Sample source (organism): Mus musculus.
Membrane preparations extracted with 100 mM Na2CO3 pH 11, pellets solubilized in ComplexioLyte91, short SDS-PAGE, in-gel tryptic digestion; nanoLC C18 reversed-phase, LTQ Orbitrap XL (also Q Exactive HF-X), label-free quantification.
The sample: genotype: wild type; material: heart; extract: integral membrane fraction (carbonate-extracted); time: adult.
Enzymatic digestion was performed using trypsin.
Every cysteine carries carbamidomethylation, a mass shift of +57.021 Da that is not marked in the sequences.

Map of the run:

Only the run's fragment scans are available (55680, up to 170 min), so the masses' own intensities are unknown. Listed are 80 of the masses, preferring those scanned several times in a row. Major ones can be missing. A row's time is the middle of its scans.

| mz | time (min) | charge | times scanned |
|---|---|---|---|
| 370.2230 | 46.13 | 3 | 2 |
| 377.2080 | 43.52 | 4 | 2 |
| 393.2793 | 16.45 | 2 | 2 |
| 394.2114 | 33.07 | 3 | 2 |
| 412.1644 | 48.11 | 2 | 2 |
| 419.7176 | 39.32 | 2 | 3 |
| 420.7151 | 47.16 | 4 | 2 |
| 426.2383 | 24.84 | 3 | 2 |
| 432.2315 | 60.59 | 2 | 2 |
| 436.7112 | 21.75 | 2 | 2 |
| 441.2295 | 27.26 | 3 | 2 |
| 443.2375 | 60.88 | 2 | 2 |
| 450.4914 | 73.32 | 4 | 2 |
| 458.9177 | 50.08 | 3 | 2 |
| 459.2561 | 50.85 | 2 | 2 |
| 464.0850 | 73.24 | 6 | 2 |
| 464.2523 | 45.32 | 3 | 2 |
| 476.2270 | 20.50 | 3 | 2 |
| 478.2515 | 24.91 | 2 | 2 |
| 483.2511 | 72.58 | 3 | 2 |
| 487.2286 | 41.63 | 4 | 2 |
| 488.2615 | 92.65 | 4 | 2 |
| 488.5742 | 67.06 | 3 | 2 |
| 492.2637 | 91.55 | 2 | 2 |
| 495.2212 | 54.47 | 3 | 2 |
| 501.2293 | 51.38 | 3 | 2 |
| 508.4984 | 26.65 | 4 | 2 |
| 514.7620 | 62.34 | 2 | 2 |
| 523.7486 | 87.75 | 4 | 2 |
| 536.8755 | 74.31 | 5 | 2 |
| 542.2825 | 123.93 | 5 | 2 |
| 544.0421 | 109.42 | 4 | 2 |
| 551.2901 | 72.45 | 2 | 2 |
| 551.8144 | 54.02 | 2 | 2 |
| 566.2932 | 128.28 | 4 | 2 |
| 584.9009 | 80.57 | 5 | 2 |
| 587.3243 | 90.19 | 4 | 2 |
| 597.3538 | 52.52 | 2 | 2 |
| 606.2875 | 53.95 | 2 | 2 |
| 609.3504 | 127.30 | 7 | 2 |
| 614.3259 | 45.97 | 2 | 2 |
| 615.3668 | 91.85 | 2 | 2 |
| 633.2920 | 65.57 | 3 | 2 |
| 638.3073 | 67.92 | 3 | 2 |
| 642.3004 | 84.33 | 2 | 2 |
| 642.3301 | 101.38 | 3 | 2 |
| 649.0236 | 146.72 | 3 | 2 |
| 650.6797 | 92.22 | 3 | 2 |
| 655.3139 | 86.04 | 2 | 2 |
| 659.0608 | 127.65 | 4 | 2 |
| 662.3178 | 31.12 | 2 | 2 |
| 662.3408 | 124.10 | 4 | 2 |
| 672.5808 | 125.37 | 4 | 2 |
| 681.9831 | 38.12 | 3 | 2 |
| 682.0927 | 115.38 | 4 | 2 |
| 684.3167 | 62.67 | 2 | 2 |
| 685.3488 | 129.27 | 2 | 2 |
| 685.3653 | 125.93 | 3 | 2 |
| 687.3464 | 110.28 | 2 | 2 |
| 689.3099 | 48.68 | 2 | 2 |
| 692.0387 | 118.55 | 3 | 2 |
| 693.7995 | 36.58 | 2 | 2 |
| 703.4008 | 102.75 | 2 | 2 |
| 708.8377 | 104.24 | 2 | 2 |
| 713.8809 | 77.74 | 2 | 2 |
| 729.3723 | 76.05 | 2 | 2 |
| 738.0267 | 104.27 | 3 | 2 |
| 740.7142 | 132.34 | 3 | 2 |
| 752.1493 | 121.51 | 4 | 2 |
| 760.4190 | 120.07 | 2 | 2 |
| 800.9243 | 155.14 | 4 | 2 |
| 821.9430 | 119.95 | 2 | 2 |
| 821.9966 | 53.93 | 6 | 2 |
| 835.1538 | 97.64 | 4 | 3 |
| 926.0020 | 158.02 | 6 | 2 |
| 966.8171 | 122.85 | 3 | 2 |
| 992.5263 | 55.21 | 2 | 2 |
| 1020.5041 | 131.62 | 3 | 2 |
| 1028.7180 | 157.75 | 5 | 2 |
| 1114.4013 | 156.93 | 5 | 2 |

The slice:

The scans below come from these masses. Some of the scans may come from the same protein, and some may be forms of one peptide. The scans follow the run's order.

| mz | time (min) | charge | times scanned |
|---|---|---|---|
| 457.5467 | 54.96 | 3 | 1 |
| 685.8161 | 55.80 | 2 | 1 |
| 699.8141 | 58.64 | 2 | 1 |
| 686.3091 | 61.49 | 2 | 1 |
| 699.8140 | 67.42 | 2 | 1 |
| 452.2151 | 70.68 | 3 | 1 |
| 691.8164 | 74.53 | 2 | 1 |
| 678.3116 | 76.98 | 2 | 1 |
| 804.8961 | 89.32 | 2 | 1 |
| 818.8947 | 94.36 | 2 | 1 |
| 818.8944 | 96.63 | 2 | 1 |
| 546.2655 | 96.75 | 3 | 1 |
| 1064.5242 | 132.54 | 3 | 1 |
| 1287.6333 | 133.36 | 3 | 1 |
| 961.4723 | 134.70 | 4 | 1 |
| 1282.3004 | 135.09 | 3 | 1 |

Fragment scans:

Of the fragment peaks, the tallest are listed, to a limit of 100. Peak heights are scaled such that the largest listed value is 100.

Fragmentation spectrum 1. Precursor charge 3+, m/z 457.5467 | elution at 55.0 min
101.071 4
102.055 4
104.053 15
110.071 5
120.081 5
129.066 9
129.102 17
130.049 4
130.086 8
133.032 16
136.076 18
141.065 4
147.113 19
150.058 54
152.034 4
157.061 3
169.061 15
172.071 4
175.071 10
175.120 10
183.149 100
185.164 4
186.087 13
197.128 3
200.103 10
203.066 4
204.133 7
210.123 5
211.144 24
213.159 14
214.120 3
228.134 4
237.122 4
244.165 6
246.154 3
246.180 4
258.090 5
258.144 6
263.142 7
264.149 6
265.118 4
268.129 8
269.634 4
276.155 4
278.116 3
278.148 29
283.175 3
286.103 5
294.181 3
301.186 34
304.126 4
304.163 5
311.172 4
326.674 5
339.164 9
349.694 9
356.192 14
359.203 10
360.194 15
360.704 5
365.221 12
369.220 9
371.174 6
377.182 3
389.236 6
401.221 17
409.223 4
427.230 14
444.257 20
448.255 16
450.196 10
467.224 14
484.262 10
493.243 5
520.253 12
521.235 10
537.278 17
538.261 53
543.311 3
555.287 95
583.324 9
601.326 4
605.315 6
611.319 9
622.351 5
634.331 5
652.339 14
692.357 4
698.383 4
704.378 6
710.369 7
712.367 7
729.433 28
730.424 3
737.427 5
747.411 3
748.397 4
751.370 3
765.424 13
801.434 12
Peak assignments: 147.113 y1; 136.076 immonium Y; 129.102 y1-18; 104.053 immonium M; 130.086 y1-17; 710.369 y6; 389.236 y3; 258.144 y2-18; 692.357 y6-18; 276.155 y2; 102.055 immonium E; 172.071 b2; 101.071 immonium Q
Peptide matches: {"GNDM[+15.9949]QVGTYIEK": "probable, 90%"}

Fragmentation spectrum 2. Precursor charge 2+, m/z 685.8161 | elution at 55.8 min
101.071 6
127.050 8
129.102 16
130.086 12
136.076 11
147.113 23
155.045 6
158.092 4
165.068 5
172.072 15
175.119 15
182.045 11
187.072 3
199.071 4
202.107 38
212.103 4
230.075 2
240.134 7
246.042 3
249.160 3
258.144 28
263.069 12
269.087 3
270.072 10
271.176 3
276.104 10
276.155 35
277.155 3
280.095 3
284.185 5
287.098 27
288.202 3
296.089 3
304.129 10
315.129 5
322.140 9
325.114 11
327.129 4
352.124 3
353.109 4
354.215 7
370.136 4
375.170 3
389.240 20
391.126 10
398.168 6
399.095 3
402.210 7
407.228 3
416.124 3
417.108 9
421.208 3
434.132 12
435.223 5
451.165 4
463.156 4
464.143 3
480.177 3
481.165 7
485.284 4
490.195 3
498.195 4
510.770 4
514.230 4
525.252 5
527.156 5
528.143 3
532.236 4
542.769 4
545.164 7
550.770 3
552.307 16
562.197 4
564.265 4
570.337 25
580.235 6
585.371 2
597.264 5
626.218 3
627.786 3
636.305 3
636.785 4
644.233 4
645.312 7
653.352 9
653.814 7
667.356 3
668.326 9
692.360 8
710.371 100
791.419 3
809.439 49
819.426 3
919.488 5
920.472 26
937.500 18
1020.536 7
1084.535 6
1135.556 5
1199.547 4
Same neutral mass as scan 1, in a different charge state. Shared peaks include that scan's b2, y1, y2, y3 and y6.
Peak assignments: 710.371 y6; 809.439 y7; 276.155 y2; 258.144 y2-18; 287.098 b3; 920.472 y8-17; 147.113 y1; 389.240 y3; 937.500 y8; 129.102 y1-18; 552.307 y4; 172.072 b2; 434.132 b4; 130.086 y1-17; 263.069 int(DM[+15.9949]); 136.076 immonium Y; 276.104 int(M[+15.9949]Q); 270.072 b3-17; 304.129 int(GTY-18); 391.126 int(DM[+15.9949]Q); 653.352 y5; 322.140 int(GTY); 417.108 b4-17; 692.360 y6-18; 545.164 b5-17; 1020.536 y9-64; 653.814 parent-64(2+); 101.071 immonium Q; 155.045 b2-17; 1084.535 y9; 597.264 b6-64; 919.488 y8-18; 435.223 int(GTYI); 1135.556 y10-64; 370.136 b4-64; 510.770 y9-64(2+); 644.233 b6-17; 542.769 y9(2+); 498.195 b5-64; 562.197 b5; 375.170 int(M[+15.9949]QV); 277.155 int(YI); 416.124 b4-18; 421.208 int(VGTY); 249.160 int(YI-28); 490.195 int(DM[+15.9949]QV); 269.087 b3-18; 230.075 int(ND)
Peptide matches: {"GNDM[+15.9949]QVGTYIEK": "secure, 99%"}

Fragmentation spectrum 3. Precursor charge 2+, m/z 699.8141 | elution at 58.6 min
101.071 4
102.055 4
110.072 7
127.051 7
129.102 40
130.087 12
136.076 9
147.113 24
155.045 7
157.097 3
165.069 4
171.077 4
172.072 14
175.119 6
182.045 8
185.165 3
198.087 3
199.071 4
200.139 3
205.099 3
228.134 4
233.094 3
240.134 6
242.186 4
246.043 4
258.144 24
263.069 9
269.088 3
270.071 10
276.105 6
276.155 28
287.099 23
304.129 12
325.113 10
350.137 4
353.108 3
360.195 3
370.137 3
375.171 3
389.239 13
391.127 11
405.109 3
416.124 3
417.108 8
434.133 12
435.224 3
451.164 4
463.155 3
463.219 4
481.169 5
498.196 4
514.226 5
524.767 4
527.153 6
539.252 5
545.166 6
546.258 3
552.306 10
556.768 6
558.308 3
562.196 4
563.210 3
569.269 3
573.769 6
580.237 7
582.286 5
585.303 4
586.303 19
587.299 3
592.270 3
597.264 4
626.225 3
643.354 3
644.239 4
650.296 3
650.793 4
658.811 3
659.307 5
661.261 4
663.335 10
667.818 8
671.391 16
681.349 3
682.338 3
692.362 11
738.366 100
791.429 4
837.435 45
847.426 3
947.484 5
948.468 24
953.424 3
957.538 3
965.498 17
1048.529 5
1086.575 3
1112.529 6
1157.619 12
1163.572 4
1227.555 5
Compared with scan 1, this peptide measures about 28.00 Da heavier. Shared peaks include scan 1's b2, y1, y2 and y3. Moved by the same mass: that scan's y6 to 738.366.
Peak assignments: 738.366 y6; 837.435 y7; 129.102 y1-18; 276.155 y2; 948.468 y8-17; 147.113 y1; 258.144 y2-18; 287.099 b3; 965.498 y8; 172.072 b2; 389.239 y3; 434.133 b4; 130.087 y1-17; 391.127 int(DM[+15.9949]Q); 552.306 y4; 663.335 y5-18; 270.071 b3-17; 263.069 int(DM[+15.9949]); 136.076 immonium Y; 417.108 b4-17; 667.818 parent-64(2+); 155.045 b2-17; 556.768 y9(2+); 1112.529 y9; 545.166 b5-17; 1048.529 y9-64; 947.484 y8-18; 1227.555 y10; 597.264 b6-64; 101.071 immonium Q; 350.137 int(GT[+27.9949]Y); 498.196 b5-64; 463.219 int(GT[+27.9949]YI); 562.196 b5; 524.767 y9-64(2+); 644.239 b6-17; 661.261 b6; 102.055 immonium E; 228.134 int(QV); 269.088 b3-18; 370.137 b4-64; 157.097 int(VG); 375.171 int(M[+15.9949]QV); 416.124 b4-18; 681.349 y5; 200.139 int(QV-28)
Peptide matches: {"GNDM[+15.9949]QVGT[+27.9949]YIEK": "probable, 90%"}

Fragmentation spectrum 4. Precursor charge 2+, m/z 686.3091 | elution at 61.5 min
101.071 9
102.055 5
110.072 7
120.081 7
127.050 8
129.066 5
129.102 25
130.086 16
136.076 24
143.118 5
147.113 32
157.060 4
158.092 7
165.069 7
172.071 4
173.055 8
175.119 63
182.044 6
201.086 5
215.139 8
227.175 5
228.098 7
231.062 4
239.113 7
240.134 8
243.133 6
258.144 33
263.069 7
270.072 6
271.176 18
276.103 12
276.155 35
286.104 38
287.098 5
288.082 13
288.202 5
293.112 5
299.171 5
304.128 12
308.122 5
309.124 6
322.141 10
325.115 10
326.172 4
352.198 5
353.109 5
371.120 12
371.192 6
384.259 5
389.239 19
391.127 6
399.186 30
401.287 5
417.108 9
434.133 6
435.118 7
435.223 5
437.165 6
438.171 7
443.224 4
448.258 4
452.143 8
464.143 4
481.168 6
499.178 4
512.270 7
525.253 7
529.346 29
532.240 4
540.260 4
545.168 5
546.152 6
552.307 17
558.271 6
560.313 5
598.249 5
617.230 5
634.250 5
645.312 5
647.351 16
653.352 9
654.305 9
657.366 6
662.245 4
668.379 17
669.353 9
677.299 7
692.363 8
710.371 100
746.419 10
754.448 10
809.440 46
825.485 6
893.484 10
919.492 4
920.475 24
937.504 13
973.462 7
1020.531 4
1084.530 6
Compared with scan 1, the neutral mass is about 0.99 Da heavier. Shared peaks include scan 1's y1, y2, y3 and y6. Shifted by that mass: scan 1's b2 to 173.055.
Peak assignments: 710.371 y6; 809.440 y7; 276.155 y2; 258.144 y2-18; 147.113 y1; 129.102 y1-18; 136.076 immonium Y; 920.475 y8-17; 389.239 y3; 552.307 y4; 130.086 y1-17; 937.504 y8; 288.082 b3; 371.120 b4-64; 276.103 int(M[+15.9949]Q); 304.128 int(GTY-18); 322.141 int(GTY); 101.071 immonium Q; 417.108 b4-18; 654.305 parent-64(2+); 653.352 y5; 215.139 int(IE-28); 692.363 y6-18; 173.055 b2; 263.069 int(DM[+15.9949]); 677.299 parent-18(2+); 435.118 b4; 243.133 int(IE); 391.127 int(DM[+15.9949]Q); 270.072 b3-18; 1084.530 y9; 546.152 b5-17; 102.055 immonium E; 598.249 b6-64; 545.168 b5-18; 435.223 int(GTYI); 634.250 a6; 1020.531 y9-64; 919.492 y8-18; 662.245 b6; 231.062 int(N[+0.9840]D); 499.178 b5-64
Peptide matches: {"GN[+0.9840]DM[+15.9949]QVGTYIEK": "secure, 98%"}

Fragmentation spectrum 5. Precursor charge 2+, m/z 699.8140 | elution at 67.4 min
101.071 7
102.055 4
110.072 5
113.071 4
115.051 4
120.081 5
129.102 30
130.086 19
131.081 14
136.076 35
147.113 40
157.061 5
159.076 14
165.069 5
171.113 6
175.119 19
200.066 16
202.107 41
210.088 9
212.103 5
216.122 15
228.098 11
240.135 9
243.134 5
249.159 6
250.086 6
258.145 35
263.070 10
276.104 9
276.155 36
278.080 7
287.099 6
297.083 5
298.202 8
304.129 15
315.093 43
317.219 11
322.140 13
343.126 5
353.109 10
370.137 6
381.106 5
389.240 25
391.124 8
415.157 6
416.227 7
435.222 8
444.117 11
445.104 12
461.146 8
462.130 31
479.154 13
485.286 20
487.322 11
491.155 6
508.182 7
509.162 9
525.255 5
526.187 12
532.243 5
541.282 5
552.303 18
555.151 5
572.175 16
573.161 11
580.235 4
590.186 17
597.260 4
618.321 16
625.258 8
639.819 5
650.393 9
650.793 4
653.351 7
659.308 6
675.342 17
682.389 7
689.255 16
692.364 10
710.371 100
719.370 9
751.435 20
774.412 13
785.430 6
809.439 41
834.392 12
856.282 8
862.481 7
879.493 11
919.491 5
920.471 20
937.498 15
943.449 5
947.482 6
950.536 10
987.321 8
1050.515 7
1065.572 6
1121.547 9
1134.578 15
The same precursor as scan 3, but 9 min later. A modification may sit on another residue here, which would move the fragments between the two sites. The peaks in common include that scan's y1, y2, y3 and y4.
Peak assignments: 710.371 y6; 315.093 b3; 809.439 y7; 147.113 y1; 276.155 y2; 258.145 y2-18; 136.076 immonium Y; 462.130 b4; 129.102 y1-18; 389.240 y3; 920.471 y8-17; 130.086 y1-17; 552.303 y4; 590.186 b5; 200.066 b2; 689.255 b6; 572.175 b5-18; 304.129 int(GTY-18); 937.498 y8; 159.076 int(GT); 131.081 int(GT-28); 322.140 int(GTY); 445.104 b4-17; 526.187 b5-64; 573.161 b5-17; 444.117 b4-18; 692.364 y6-18; 263.070 int(DM[+15.9949]); 435.222 int(GTYI); 625.258 b6-64; 653.351 y5; 101.071 immonium Q; 287.099 a3; 919.491 y8-18; 297.083 b3-18; 243.134 int(IE); 102.055 immonium E
Peptide matches: {"[+27.9949]-GNDM[+15.9949]QVGTYIEK": "favoured, 80%"}

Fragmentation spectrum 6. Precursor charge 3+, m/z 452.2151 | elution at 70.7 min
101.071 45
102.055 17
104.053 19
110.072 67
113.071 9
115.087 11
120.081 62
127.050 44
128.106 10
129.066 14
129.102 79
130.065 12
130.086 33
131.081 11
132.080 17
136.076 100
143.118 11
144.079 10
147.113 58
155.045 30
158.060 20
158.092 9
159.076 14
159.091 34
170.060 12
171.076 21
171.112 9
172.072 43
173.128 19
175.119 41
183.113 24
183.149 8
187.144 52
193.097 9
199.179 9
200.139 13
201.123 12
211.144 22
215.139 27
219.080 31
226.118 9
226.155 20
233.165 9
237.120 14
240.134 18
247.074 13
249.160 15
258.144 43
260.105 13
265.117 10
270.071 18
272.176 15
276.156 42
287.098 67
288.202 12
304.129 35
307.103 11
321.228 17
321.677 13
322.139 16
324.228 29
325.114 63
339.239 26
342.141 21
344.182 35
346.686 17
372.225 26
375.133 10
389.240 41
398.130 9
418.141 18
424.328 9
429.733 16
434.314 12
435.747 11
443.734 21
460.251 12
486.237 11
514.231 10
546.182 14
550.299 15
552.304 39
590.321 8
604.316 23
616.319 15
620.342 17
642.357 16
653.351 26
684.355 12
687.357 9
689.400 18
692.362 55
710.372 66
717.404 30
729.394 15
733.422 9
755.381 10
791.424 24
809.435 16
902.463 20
Compared with scan 2, this peptide measures about 15.99 Da lighter. The peaks in common include scan 2's b3, y1, y2, y3, y4, y5, y6 and y7. Shifted by that mass: that scan's b4 to 418.141.
Peak assignments: 136.076 immonium Y; 129.102 y1-18; 287.098 b3; 710.372 y6; 147.113 y1; 692.362 y6-18; 101.071 immonium Q; 258.144 y2-18; 172.072 b2; 276.156 y2; 389.240 y3; 552.304 y4; 304.129 int(GTY-18); 130.086 y1-17; 155.045 b2-17; 653.351 y5; 791.424 y7-18; 104.053 immonium M; 270.071 b3-17; 418.141 b4; 102.055 immonium E; 346.686 y6-18(2+); 322.139 int(GTY); 809.435 y7; 460.251 y8-18(2+); 144.079 a2; 375.133 int(DMQ)
Peptide matches: {"GNDMQVGTYIEK": "secure, 99%"}

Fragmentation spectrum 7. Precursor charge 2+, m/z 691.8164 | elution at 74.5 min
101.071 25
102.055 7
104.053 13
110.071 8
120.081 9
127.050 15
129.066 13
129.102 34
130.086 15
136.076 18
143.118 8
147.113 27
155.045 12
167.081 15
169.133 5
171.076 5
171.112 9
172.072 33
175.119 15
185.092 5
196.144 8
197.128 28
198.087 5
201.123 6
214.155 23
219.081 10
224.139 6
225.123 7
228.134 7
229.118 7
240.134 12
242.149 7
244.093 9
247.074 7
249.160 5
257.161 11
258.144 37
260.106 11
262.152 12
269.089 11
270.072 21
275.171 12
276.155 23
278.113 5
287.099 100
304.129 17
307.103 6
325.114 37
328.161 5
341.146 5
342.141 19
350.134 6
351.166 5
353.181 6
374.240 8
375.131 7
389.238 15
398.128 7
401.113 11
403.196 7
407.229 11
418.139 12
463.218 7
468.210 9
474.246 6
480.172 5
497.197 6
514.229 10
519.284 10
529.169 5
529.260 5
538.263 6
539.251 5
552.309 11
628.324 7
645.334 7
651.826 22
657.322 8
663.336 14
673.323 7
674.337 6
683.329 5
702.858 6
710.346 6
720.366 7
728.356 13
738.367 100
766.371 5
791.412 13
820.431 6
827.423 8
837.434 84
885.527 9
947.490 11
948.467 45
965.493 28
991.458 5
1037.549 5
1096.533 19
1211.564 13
Relative to scan 3, the neutral mass is about 16.00 Da lighter. Recurring here: that scan's b2, b3, y1, y2, y3, y6, y7 and y8. Shifted by that mass: that scan's b4 to 418.139, y9 to 1096.533, y10 to 1211.564.
Peak assignments: 287.099 b3; 738.367 y6; 837.434 y7; 948.467 y8-17; 258.144 y2-18; 129.102 y1-18; 172.072 b2; 965.493 y8; 147.113 y1; 101.071 immonium Q; 276.155 y2; 270.072 b3-17; 1096.533 y9; 136.076 immonium Y; 130.086 y1-17; 389.238 y3; 663.336 y5-18; 1211.564 y10; 104.053 immonium M; 418.139 b4; 155.045 b2-17; 947.490 y8-18; 269.089 b3-18; 401.113 b4-17; 260.106 int(MQ); 219.081 int(DM-28); 247.074 int(DM); 102.055 immonium E; 375.131 int(DMQ); 463.218 int(GT[+27.9949]YI); 228.134 int(QV); 474.246 y8-18(2+); 350.134 int(GT[+27.9949]Y); 529.169 b5-17
Peptide matches: {"GNDMQVGT[+27.9949]YIEK": "probable, 90%"}

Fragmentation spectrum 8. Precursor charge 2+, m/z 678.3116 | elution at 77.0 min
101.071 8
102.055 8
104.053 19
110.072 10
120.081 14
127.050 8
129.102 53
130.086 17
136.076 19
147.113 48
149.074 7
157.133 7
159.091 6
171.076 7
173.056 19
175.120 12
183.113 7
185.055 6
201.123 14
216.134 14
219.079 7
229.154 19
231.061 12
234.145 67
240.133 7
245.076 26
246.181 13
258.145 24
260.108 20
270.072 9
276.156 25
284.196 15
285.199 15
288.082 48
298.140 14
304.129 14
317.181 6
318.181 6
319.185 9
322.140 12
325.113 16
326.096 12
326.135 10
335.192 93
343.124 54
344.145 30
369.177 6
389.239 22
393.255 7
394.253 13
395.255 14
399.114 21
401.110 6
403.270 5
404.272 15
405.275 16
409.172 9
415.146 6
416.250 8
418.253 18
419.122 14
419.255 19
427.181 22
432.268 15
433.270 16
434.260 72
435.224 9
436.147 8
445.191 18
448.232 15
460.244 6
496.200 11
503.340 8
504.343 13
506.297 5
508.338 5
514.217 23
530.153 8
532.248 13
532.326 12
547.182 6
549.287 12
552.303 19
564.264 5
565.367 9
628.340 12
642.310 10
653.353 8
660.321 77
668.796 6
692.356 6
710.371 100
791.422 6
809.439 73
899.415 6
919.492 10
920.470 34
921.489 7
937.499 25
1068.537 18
Against scan 6, this peptide measures about 0.99 Da heavier. Recurring here: scan 6's y1, y2, y3, y4, y5, y6 and y7. Shifted by that mass: that scan's b2 to 173.056, b3 to 288.082, b4 to 419.122.
Peak assignments: 710.371 y6; 809.439 y7; 129.102 y1-18; 147.113 y1; 288.082 b3; 920.470 y8-17; 276.156 y2; 937.499 y8; 258.145 y2-18; 389.239 y3; 104.053 immonium M; 552.303 y4; 173.056 b2; 136.076 immonium Y; 1068.537 y9; 130.086 y1-17; 304.129 int(GTY-18); 419.122 b4; 322.140 int(GTY); 919.492 y8-18; 435.224 int(GTYI); 270.072 b3-18; 530.153 b5-17; 653.353 y5; 102.055 immonium E; 101.071 immonium Q; 692.356 y6-18; 791.422 y7-18; 401.110 b4-18; 547.182 b5; 460.244 y8-18(2+)
Peptide matches: {"GN[+0.9840]DMQVGTYIEK": "secure, 98%"}

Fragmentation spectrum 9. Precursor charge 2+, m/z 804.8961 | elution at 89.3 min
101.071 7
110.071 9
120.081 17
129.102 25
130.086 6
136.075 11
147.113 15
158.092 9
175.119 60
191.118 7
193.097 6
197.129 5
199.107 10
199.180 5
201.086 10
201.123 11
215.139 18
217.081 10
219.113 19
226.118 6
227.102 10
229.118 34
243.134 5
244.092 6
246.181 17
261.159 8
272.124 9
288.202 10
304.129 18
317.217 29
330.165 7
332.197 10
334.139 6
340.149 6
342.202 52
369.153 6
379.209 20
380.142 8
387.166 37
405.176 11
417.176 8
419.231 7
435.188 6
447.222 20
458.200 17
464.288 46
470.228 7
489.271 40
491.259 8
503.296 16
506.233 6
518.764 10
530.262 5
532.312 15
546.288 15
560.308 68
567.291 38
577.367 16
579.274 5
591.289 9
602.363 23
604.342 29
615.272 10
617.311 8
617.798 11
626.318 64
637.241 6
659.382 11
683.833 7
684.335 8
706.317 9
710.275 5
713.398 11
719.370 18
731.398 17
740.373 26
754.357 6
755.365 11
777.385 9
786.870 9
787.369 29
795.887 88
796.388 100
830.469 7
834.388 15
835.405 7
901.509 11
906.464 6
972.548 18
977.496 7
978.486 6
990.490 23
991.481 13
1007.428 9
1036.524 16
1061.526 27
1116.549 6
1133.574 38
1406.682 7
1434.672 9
Peak assignments: 796.388 parent-17(2+); 795.887 parent-18(2+); 175.119 y1; 604.342 y6; 1061.526 y11; 990.490 y10; 219.113 b2; 719.370 y7; 120.081 immonium F; 834.388 y8; 272.124 int(GVD); 1434.672 b15; 158.092 y1-17; 417.176 b4-18; 491.259 y5; 1406.682 a15; 330.165 int(SEI); 191.118 a2; 435.188 b4; 530.262 b5-18
Peptide matches: {"FASEIAGVDDLGTTGR": "secure, 99%"}

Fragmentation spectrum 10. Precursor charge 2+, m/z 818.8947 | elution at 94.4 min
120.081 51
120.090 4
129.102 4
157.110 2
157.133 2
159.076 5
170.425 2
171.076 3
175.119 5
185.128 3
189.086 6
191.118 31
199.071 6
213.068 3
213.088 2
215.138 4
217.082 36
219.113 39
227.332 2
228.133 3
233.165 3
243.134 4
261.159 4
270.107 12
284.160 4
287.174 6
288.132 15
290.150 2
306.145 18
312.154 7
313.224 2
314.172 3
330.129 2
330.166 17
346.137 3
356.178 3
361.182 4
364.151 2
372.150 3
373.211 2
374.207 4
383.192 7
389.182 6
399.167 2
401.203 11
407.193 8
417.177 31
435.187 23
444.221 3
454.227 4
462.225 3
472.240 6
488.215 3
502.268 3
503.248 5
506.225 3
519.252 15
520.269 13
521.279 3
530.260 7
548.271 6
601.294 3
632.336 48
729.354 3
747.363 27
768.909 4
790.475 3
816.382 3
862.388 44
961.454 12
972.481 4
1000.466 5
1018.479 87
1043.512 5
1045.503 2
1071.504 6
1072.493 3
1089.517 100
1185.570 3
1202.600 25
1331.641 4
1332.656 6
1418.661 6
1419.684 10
Relative to scan 9, this peptide measures about 28.00 Da heavier. Recurring here: scan 9's b2, b4 and y1. Moved by the same mass: scan 9's y5 to 519.252, y6 to 632.336, y7 to 747.363, y8 to 862.388, y10 to 1018.479.
Peak assignments: 1089.517 y11; 1018.479 y10; 120.081 immonium F; 632.336 y6; 862.388 y8; 219.113 b2; 217.082 int(SE); 417.177 b4-18; 191.118 a2; 747.363 y7; 1202.600 y12; 435.187 b4; 306.145 b3; 330.166 int(SEI); 519.252 y5; 288.132 b3-18; 961.454 y9; 401.203 int(ASEI); 407.193 a4; 312.154 int(SEI-18); 530.260 b5-18; 199.071 int(SE-18); 1418.661 y14; 548.271 b5; 189.086 int(SE-28); 1332.656 y13 iso1; 1071.504 y11-18; 1000.466 y10-18; 175.119 y1; 159.076 int(AS); 243.134 int(EI); 215.138 int(EI-28); 1331.641 y13; 361.182 y3; 601.294 b6-18; 1185.570 y12-17; 185.128 int(IA); 1072.493 y11-17; 228.133 int(AGV); 729.354 y7-18; 462.225 y4; 314.172 int(EIA); 444.221 y4-18; 157.133 int(IA-28); 330.129 int(VDD)
Peptide matches: {"FASEIAGVDDLGTT[+27.9949]GR": "favoured, 80%", "FASEIAGVDDLGT[+27.9949]TGR": "outside chance, 5%"}

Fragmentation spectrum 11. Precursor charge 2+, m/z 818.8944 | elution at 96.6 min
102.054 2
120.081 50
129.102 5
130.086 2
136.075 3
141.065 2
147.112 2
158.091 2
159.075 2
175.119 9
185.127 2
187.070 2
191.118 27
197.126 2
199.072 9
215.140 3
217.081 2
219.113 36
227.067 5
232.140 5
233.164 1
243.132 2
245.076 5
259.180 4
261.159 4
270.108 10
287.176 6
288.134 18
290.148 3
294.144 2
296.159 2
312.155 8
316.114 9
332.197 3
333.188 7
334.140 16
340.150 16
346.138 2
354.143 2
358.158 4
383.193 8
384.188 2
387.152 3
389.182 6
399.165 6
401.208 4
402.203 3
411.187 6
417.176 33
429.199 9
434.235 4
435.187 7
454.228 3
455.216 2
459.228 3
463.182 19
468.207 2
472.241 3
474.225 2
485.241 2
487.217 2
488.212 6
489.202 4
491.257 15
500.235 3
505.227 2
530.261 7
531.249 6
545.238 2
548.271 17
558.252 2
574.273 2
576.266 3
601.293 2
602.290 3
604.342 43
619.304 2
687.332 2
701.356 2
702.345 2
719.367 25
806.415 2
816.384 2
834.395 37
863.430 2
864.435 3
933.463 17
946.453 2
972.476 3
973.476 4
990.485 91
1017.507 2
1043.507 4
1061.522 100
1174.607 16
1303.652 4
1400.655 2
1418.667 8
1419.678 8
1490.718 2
Relative to scan 9, this peptide measures about 28.00 Da heavier. The peaks in common include scan 9's b2, y1, y5, y6, y7, y8, y10 and y11. Shifted by that mass: scan 9's b4 to 463.182.
Peak assignments: 1061.522 y11; 990.485 y10; 120.081 immonium F; 604.342 y6; 834.395 y8; 219.113 b2; 191.118 a2; 719.367 y7; 463.182 b4; 548.271 a5; 933.463 y9; 334.140 b3; 340.150 int(S[+27.9949]EI-18); 1174.607 y12; 491.257 y5; 316.114 int(AS[+27.9949]E); 175.119 y1; 429.199 int(AS[+27.9949]EI); 1419.678 y14 iso1; 1418.667 y14; 435.187 a4; 333.188 y3; 227.067 int(S[+27.9949]E-18); 245.076 int(S[+27.9949]E); 232.140 y2; 1043.507 y11-18; 358.158 int(S[+27.9949]EI); 1303.652 y13; 434.235 y4; 576.266 b5; 215.140 int(EI-28); 387.152 int(GVDD); 972.476 y10-18; 243.132 int(EI); 102.054 immonium E; 474.225 y5-17; 185.127 int(IA); 141.065 int(GT-18); 158.091 y1-17; 1400.655 y14-18; 558.252 b5-18; 702.345 y7-17; 187.070 int(AS[+27.9949]); 701.356 y7-18; 217.081 int(S[+27.9949]E-28); 816.384 y8-18; 159.075 int(GT)
Peptide matches: {"FAS[+27.9949]EIAGVDDLGTTGR": "probable, 90%"}

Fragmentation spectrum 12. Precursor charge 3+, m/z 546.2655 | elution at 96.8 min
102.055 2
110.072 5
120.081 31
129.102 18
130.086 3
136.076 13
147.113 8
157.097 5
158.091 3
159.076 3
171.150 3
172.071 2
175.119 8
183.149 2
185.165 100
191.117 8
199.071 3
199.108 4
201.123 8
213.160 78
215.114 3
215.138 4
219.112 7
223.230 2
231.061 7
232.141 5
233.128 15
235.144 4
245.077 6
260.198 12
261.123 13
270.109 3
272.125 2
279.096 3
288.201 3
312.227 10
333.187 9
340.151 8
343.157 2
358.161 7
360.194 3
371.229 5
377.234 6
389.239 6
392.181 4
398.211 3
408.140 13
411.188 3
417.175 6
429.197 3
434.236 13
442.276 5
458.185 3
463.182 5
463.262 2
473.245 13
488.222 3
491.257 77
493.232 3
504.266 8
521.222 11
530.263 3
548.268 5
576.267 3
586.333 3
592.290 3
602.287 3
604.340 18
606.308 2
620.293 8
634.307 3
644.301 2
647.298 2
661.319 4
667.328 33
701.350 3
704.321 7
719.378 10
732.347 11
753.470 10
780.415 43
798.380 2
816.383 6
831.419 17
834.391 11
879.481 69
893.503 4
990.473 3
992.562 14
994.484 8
Same neutral mass as scan 11, at another charge and at about the same time. Shared peaks include that scan's y2, y3, y4, y5, y6, y7, y8 and y10.
Peak assignments: 491.257 y5; 120.081 immonium F; 604.340 y6; 473.245 y5-18; 434.236 y4; 834.391 y8; 719.378 y7; 333.187 y3; 175.119 y1; 340.151 int(S[+27.9949]EI-18); 191.117 a2; 358.161 int(S[+27.9949]EI); 219.112 b2; 704.321 b7; 816.383 y8-18; 548.268 a5; 463.182 b4; 232.141 y2; 576.267 b5; 215.114 y2-17; 429.197 int(AS[+27.9949]EI); 158.091 y1-17; 360.194 y7(2+); 586.333 y6-18; 990.473 y10; 701.350 y7-18; 102.055 immonium E; 272.125 int(GVD); 647.298 b6
Peptide matches: {"FAS[+27.9949]EIAGVDDLGTTGR": "uncertain, 60%", "[+27.9949]-FASEIAGVDDLGTTGR": "outside chance, 15%"}

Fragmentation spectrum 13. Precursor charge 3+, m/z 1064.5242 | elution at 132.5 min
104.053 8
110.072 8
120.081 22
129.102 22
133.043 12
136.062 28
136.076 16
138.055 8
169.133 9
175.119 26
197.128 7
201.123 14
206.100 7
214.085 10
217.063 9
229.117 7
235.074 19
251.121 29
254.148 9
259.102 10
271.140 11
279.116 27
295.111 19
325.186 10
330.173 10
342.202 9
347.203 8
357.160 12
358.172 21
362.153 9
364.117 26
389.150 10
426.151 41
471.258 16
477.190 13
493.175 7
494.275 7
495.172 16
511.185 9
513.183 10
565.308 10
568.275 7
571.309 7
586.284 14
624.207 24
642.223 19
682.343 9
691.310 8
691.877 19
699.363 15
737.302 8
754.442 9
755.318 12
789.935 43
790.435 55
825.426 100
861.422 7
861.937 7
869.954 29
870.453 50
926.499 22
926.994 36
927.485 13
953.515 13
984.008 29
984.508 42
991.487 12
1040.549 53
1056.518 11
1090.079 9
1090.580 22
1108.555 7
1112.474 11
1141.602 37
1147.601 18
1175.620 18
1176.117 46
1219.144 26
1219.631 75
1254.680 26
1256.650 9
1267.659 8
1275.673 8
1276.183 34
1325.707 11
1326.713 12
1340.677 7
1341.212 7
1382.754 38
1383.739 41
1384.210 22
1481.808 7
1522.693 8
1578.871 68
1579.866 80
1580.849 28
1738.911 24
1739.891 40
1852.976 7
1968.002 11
Peak assignments: 825.426 y7; 1579.866 y15 iso1; 1578.871 y15; 790.435 y15(2+) iso1; 1040.549 y9; 870.453 y16(2+) iso1; 1176.117 y22(2+) iso1; 789.935 y15(2+); 984.508 y18(2+) iso1; 426.151 b3; 1382.754 y13; 1141.602 y10; 926.994 y17(2+) iso1; 251.121 int(FM-28); 869.954 y16(2+); 984.008 y18(2+); 279.116 int(FM); 1254.680 y11; 1219.144 y23(2+); 175.119 y1; 624.207 b5-18; 1738.911 y16; 926.499 y17(2+); 120.081 immonium F; 358.172 int(SGNV); 295.111 b2; 642.223 b5; 691.877 y13(2+); 1175.620 y22(2+); 495.172 b4-18; 136.076 immonium Y; 201.123 int(LS); 953.515 y8; 357.160 int(CPV); 133.043 immonium C(cam); 1326.713 y12 iso1; 755.318 b6; 1112.474 b10; 1325.707 y12; 271.140 int(GNV); 513.183 b4; 330.173 y3-17; 565.308 y5; 325.186 int(PVGA); 389.150 int(DIC); 259.102 int(SGN); 169.133 int(PV-28); 362.153 b3-64; 254.148 int(PVG); 1090.079 y20(2+); 342.202 int(IDI); 1275.673 y24(2+); 104.053 immonium M; 347.203 y3; 737.302 b6-18; 691.310 b6-64; 229.117 int(ID); 494.275 y4; 1481.808 y14; 197.128 int(PV); 861.422 y16-17(2+); 571.309 y10(2+)
Peptide matches: {"M[+15.9949]FMSELSGNVIDICPVGALTSKPYAFTAR": "uncertain, 60%", "MFM[+15.9949]SELSGNVIDICPVGALTSKPYAFTAR": "uncertain, 40%"}

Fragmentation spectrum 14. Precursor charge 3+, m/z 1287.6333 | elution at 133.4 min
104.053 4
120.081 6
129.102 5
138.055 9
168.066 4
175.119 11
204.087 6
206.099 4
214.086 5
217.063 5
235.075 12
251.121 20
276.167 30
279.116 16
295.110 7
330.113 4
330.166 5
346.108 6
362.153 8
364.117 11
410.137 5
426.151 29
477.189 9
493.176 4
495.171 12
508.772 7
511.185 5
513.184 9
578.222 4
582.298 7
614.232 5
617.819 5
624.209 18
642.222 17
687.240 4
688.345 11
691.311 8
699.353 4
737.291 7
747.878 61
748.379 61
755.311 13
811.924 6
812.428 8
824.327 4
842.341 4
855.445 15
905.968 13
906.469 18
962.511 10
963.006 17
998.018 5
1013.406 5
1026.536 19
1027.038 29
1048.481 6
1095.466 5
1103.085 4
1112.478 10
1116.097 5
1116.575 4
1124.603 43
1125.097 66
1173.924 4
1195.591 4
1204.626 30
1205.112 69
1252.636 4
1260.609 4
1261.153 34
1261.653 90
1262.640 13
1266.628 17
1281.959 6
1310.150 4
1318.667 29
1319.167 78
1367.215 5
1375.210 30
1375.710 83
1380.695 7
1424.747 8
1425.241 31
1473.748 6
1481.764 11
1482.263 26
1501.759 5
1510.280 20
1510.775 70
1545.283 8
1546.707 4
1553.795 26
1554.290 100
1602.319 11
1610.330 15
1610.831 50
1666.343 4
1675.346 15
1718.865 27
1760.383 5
Peak assignments: 1261.653 y22(2+) iso1; 1375.710 y24(2+) iso1; 1319.167 y23(2+) iso1; 1125.097 y20(2+) iso1; 748.379 y12(2+) iso1; 747.878 y12(2+); 1610.831 y29(2+) iso1; 1124.603 y20(2+); 1261.153 y22(2+); 1375.210 y24(2+); 1204.626 y21(2+); 276.167 y2; 426.151 b3; 1027.038 y18(2+) iso1; 1318.667 y23(2+); 1553.795 y28(2+); 1482.263 y26(2+) iso1; 251.121 a2; 1510.280 y27(2+); 1026.536 y18(2+); 906.469 y15(2+) iso1; 624.209 b5-18; 642.222 b5; 963.006 y16(2+) iso1; 279.116 b2; 1610.330 y29(2+); 855.445 y14(2+); 905.968 y15(2+); 755.311 b6; 495.171 b4-18; 364.117 int(M[+15.9949]SE); 688.345 y5; 175.119 y1; 1481.764 y26(2+); 962.511 y16(2+); 1112.478 b10; 513.184 b4; 362.153 b3-64; 1545.283 y28-17(2+); 812.428 y13(2+) iso1; 1424.747 y25(2+); 691.311 b6-64; 737.291 b6-18; 508.772 y8(2+); 582.298 y9(2+); 120.081 immonium F; 811.924 y13(2+); 1048.481 b10-64; 1281.959 parent-17(3+); 346.108 int(M[+15.9949]SE-18); 330.166 int(SEL); 1116.097 y20-17(2+); 511.185 int(FM[+15.9949]SE); 614.232 a5; 1501.759 y27-17(2+); 617.819 y10(2+); 1013.406 b9; 998.018 y17(2+); 104.053 immonium M; 842.341 b7; 824.327 b7-18; 699.353 y11(2+); 1252.636 y22-17(2+); 1310.150 y23-17(2+); 1666.343 y30-17(2+)
Peptide matches: {"MFM[+15.9949]SELSGNVIDICPVGALTSKPYAFTARPWETR": "favoured, 70%", "M[+15.9949]FMSELSGNVIDICPVGALTSKPYAFTARPWETR": "outside chance, 30%"}

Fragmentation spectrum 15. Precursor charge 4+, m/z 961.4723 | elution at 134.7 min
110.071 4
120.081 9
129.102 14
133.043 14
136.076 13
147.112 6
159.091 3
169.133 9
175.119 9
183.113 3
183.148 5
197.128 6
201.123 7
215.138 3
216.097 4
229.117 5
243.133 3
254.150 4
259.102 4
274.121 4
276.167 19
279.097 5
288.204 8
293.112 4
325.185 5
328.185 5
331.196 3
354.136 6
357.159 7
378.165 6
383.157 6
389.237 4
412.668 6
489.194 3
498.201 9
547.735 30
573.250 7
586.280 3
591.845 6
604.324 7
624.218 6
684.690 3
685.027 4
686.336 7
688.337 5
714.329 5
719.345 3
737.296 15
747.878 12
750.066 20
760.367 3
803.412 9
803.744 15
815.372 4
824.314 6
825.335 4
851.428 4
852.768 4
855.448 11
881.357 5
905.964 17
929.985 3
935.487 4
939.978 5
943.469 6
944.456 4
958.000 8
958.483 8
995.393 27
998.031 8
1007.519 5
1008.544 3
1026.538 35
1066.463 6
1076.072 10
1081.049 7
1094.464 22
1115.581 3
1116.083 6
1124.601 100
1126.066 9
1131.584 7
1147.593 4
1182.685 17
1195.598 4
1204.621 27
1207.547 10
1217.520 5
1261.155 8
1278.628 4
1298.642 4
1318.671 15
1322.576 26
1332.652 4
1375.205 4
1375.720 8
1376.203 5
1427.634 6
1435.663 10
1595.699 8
Peak assignments: 1124.601 y20(2+); 1026.538 y18(2+); 995.393 b9; 1204.621 y21(2+); 1322.576 b12; 1094.464 b10; 750.066 y20(3+); 276.167 y2; 905.964 y15(2+); 737.296 b6; 803.744 y21(3+) iso1; 1318.671 y23(2+); 133.043 immonium C(cam); 136.076 immonium Y; 747.878 y12(2+); 855.448 y14(2+); 1076.072 y19(2+); 1435.663 b13; 1207.547 b11; 175.119 y1; 803.412 y21(3+); 120.081 immonium F; 169.133 int(PV-28); 998.031 y17(2+); 1595.699 b14; 1261.155 y22(2+); 201.123 int(LS); 357.159 int(CPV); 1116.083 y20-17(2+); 197.128 int(PV); 624.218 b5; 881.357 b8; 325.185 int(PVGA); 229.117 int(ID); 328.185 int(VID); 688.337 y5; 685.027 y18(3+) iso1; 259.102 int(SGN); 1375.205 y24(2+); 274.121 int(IC); 254.150 int(PVG); 1195.598 y21-18(2+); 215.138 int(LT); 243.133 int(EL); 183.113 int(LS-18); 159.091 immonium W; 1115.581 y20-18(2+); 684.690 y18(3+)
Peptide matches: {"M[+15.9949]FMS[-18.0106]ELSGNVIDICPVGALTSKPYAFTARPWETR": "uncertain, 40%", "M[+15.9949]FMSE[-18.0106]LSGNVIDICPVGALTSKPYAFTARPWETR": "outside chance, 25%", "M[+15.9949]FMSELS[-18.0106]GNVIDICPVGALTSKPYAFTARPWETR": "outside chance, 15%", "MFM[+15.9949]S[-18.0106]ELSGNVIDICPVGALTSKPYAFTARPWETR": "outside chance, 10%"}

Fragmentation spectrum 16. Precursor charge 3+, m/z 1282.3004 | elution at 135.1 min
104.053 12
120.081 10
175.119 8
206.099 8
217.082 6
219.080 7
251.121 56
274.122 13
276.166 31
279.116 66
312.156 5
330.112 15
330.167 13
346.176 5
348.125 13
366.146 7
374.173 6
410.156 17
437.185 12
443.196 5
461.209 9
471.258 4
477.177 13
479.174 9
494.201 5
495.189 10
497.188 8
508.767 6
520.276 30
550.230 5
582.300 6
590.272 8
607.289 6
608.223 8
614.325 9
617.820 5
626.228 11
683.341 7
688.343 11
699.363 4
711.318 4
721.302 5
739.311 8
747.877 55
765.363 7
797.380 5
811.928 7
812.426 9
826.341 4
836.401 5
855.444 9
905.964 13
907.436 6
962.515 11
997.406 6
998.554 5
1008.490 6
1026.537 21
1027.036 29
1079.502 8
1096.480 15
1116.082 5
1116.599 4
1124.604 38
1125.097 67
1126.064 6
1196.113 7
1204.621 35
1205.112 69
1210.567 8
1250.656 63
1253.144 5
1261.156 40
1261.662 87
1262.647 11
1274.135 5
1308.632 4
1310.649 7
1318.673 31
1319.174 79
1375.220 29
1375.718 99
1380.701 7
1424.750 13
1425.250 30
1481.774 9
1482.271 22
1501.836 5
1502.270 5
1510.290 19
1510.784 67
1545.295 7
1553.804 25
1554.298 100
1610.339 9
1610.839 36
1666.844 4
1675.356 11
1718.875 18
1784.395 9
Peak assignments: 1261.662 y22(2+) iso1; 1319.174 y23(2+) iso1; 1205.112 y21(2+) iso1; 1125.097 y20(2+) iso1; 279.116 b2; 251.121 a2; 747.877 y12(2+); 1261.156 y22(2+); 1124.604 y20(2+); 1204.621 y21(2+); 276.166 y2; 1318.673 y23(2+); 1425.250 y25(2+) iso1; 1027.036 y18(2+) iso1; 1375.220 y24(2+); 1553.804 y28(2+); 1482.271 y26(2+) iso1; 1026.537 y18(2+); 1510.290 y27(2+); 410.156 b3; 330.112 int(MSE-18); 1096.480 b10; 905.964 y15(2+); 348.125 int(MSE); 330.167 int(SEL); 1424.750 y25(2+); 104.053 immonium M; 688.343 y5; 962.515 y16(2+); 626.228 b5; 120.081 immonium F; 495.189 int(FMSE); 812.426 y13(2+) iso1; 479.174 b4-18; 461.209 int(MSEL); 1610.339 y29(2+); 1481.774 y26(2+); 855.444 y14(2+); 497.188 b4; 739.311 b6; 175.119 y1; 608.223 b5-18; 811.928 y13(2+); 1196.113 y21-17(2+); 366.146 int(FMS); 1545.295 y28-17(2+); 997.406 b9; 582.300 y9(2+); 508.767 y8(2+); 312.156 int(SEL-18); 721.302 b6-18; 617.820 y10(2+); 1116.082 y20-17(2+); 699.363 y11(2+); 711.318 a6; 826.341 b7
Peptide matches: {"MFMSELSGNVIDICPVGALTSKPYAFTARPWETR": "secure, 99%"}

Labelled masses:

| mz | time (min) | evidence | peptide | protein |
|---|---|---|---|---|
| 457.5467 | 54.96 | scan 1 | GNDM[+15.9949]QVGTYIEK | Ndufs1 |
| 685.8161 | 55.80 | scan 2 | GNDM[+15.9949]QVGTYIEK | Ndufs1 |
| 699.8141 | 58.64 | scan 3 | GNDM[+15.9949]QVGT[+27.9949]YIEK | Ndufs1 |
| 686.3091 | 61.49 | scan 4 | GN[+0.9840]DM[+15.9949]QVGTYIEK | Ndufs1 |
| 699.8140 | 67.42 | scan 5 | [+27.9949]-GNDM[+15.9949]QVGTYIEK (uncertain) | Ndufs1, if the peptide is right |
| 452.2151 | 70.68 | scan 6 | GNDMQVGTYIEK | Ndufs1 |
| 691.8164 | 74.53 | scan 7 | GNDMQVGT[+27.9949]YIEK | Ndufs1 |
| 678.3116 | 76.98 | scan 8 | GN[+0.9840]DMQVGTYIEK | Ndufs1 |
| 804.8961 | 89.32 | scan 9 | FASEIAGVDDLGTTGR | Ndufs1 |
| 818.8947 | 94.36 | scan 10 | FASEIAGVDDLGTT[+27.9949]GR (site uncertain) | Ndufs1 |
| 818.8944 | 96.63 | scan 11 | FAS[+27.9949]EIAGVDDLGTTGR | Ndufs1 |
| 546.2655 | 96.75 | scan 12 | FAS[+27.9949]EIAGVDDLGTTGR (uncertain) | Ndufs1, if the peptide is right |
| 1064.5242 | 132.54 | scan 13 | M[+15.9949]FMSELSGNVIDICPVGALTSKPYAFTAR (site uncertain) | Ndufs1 |
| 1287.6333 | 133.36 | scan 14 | MFM[+15.9949]SELSGNVIDICPVGALTSKPYAFTARPWETR (site uncertain) | Ndufs1 |
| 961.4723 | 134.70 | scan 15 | M[+15.9949]FMS[-18.0106]ELSGNVIDICPVGALTSKPYAFTARPWETR (site uncertain) | Ndufs1 |
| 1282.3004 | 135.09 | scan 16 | MFMSELSGNVIDICPVGALTSKPYAFTARPWETR | Ndufs1 |

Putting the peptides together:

- Scans 1, 2, 3, 4, 6, 7, 8, 9, 10, 11, 13, 14, 15 and 16: 4 peptides of NADH-ubiquinone oxidoreductase 75 kDa subunit, mitochondrial (Ndufs1, Q91VD9). These scans cover residues 185-246 of its 727 residues. Scans 5 and 12 may belong here too.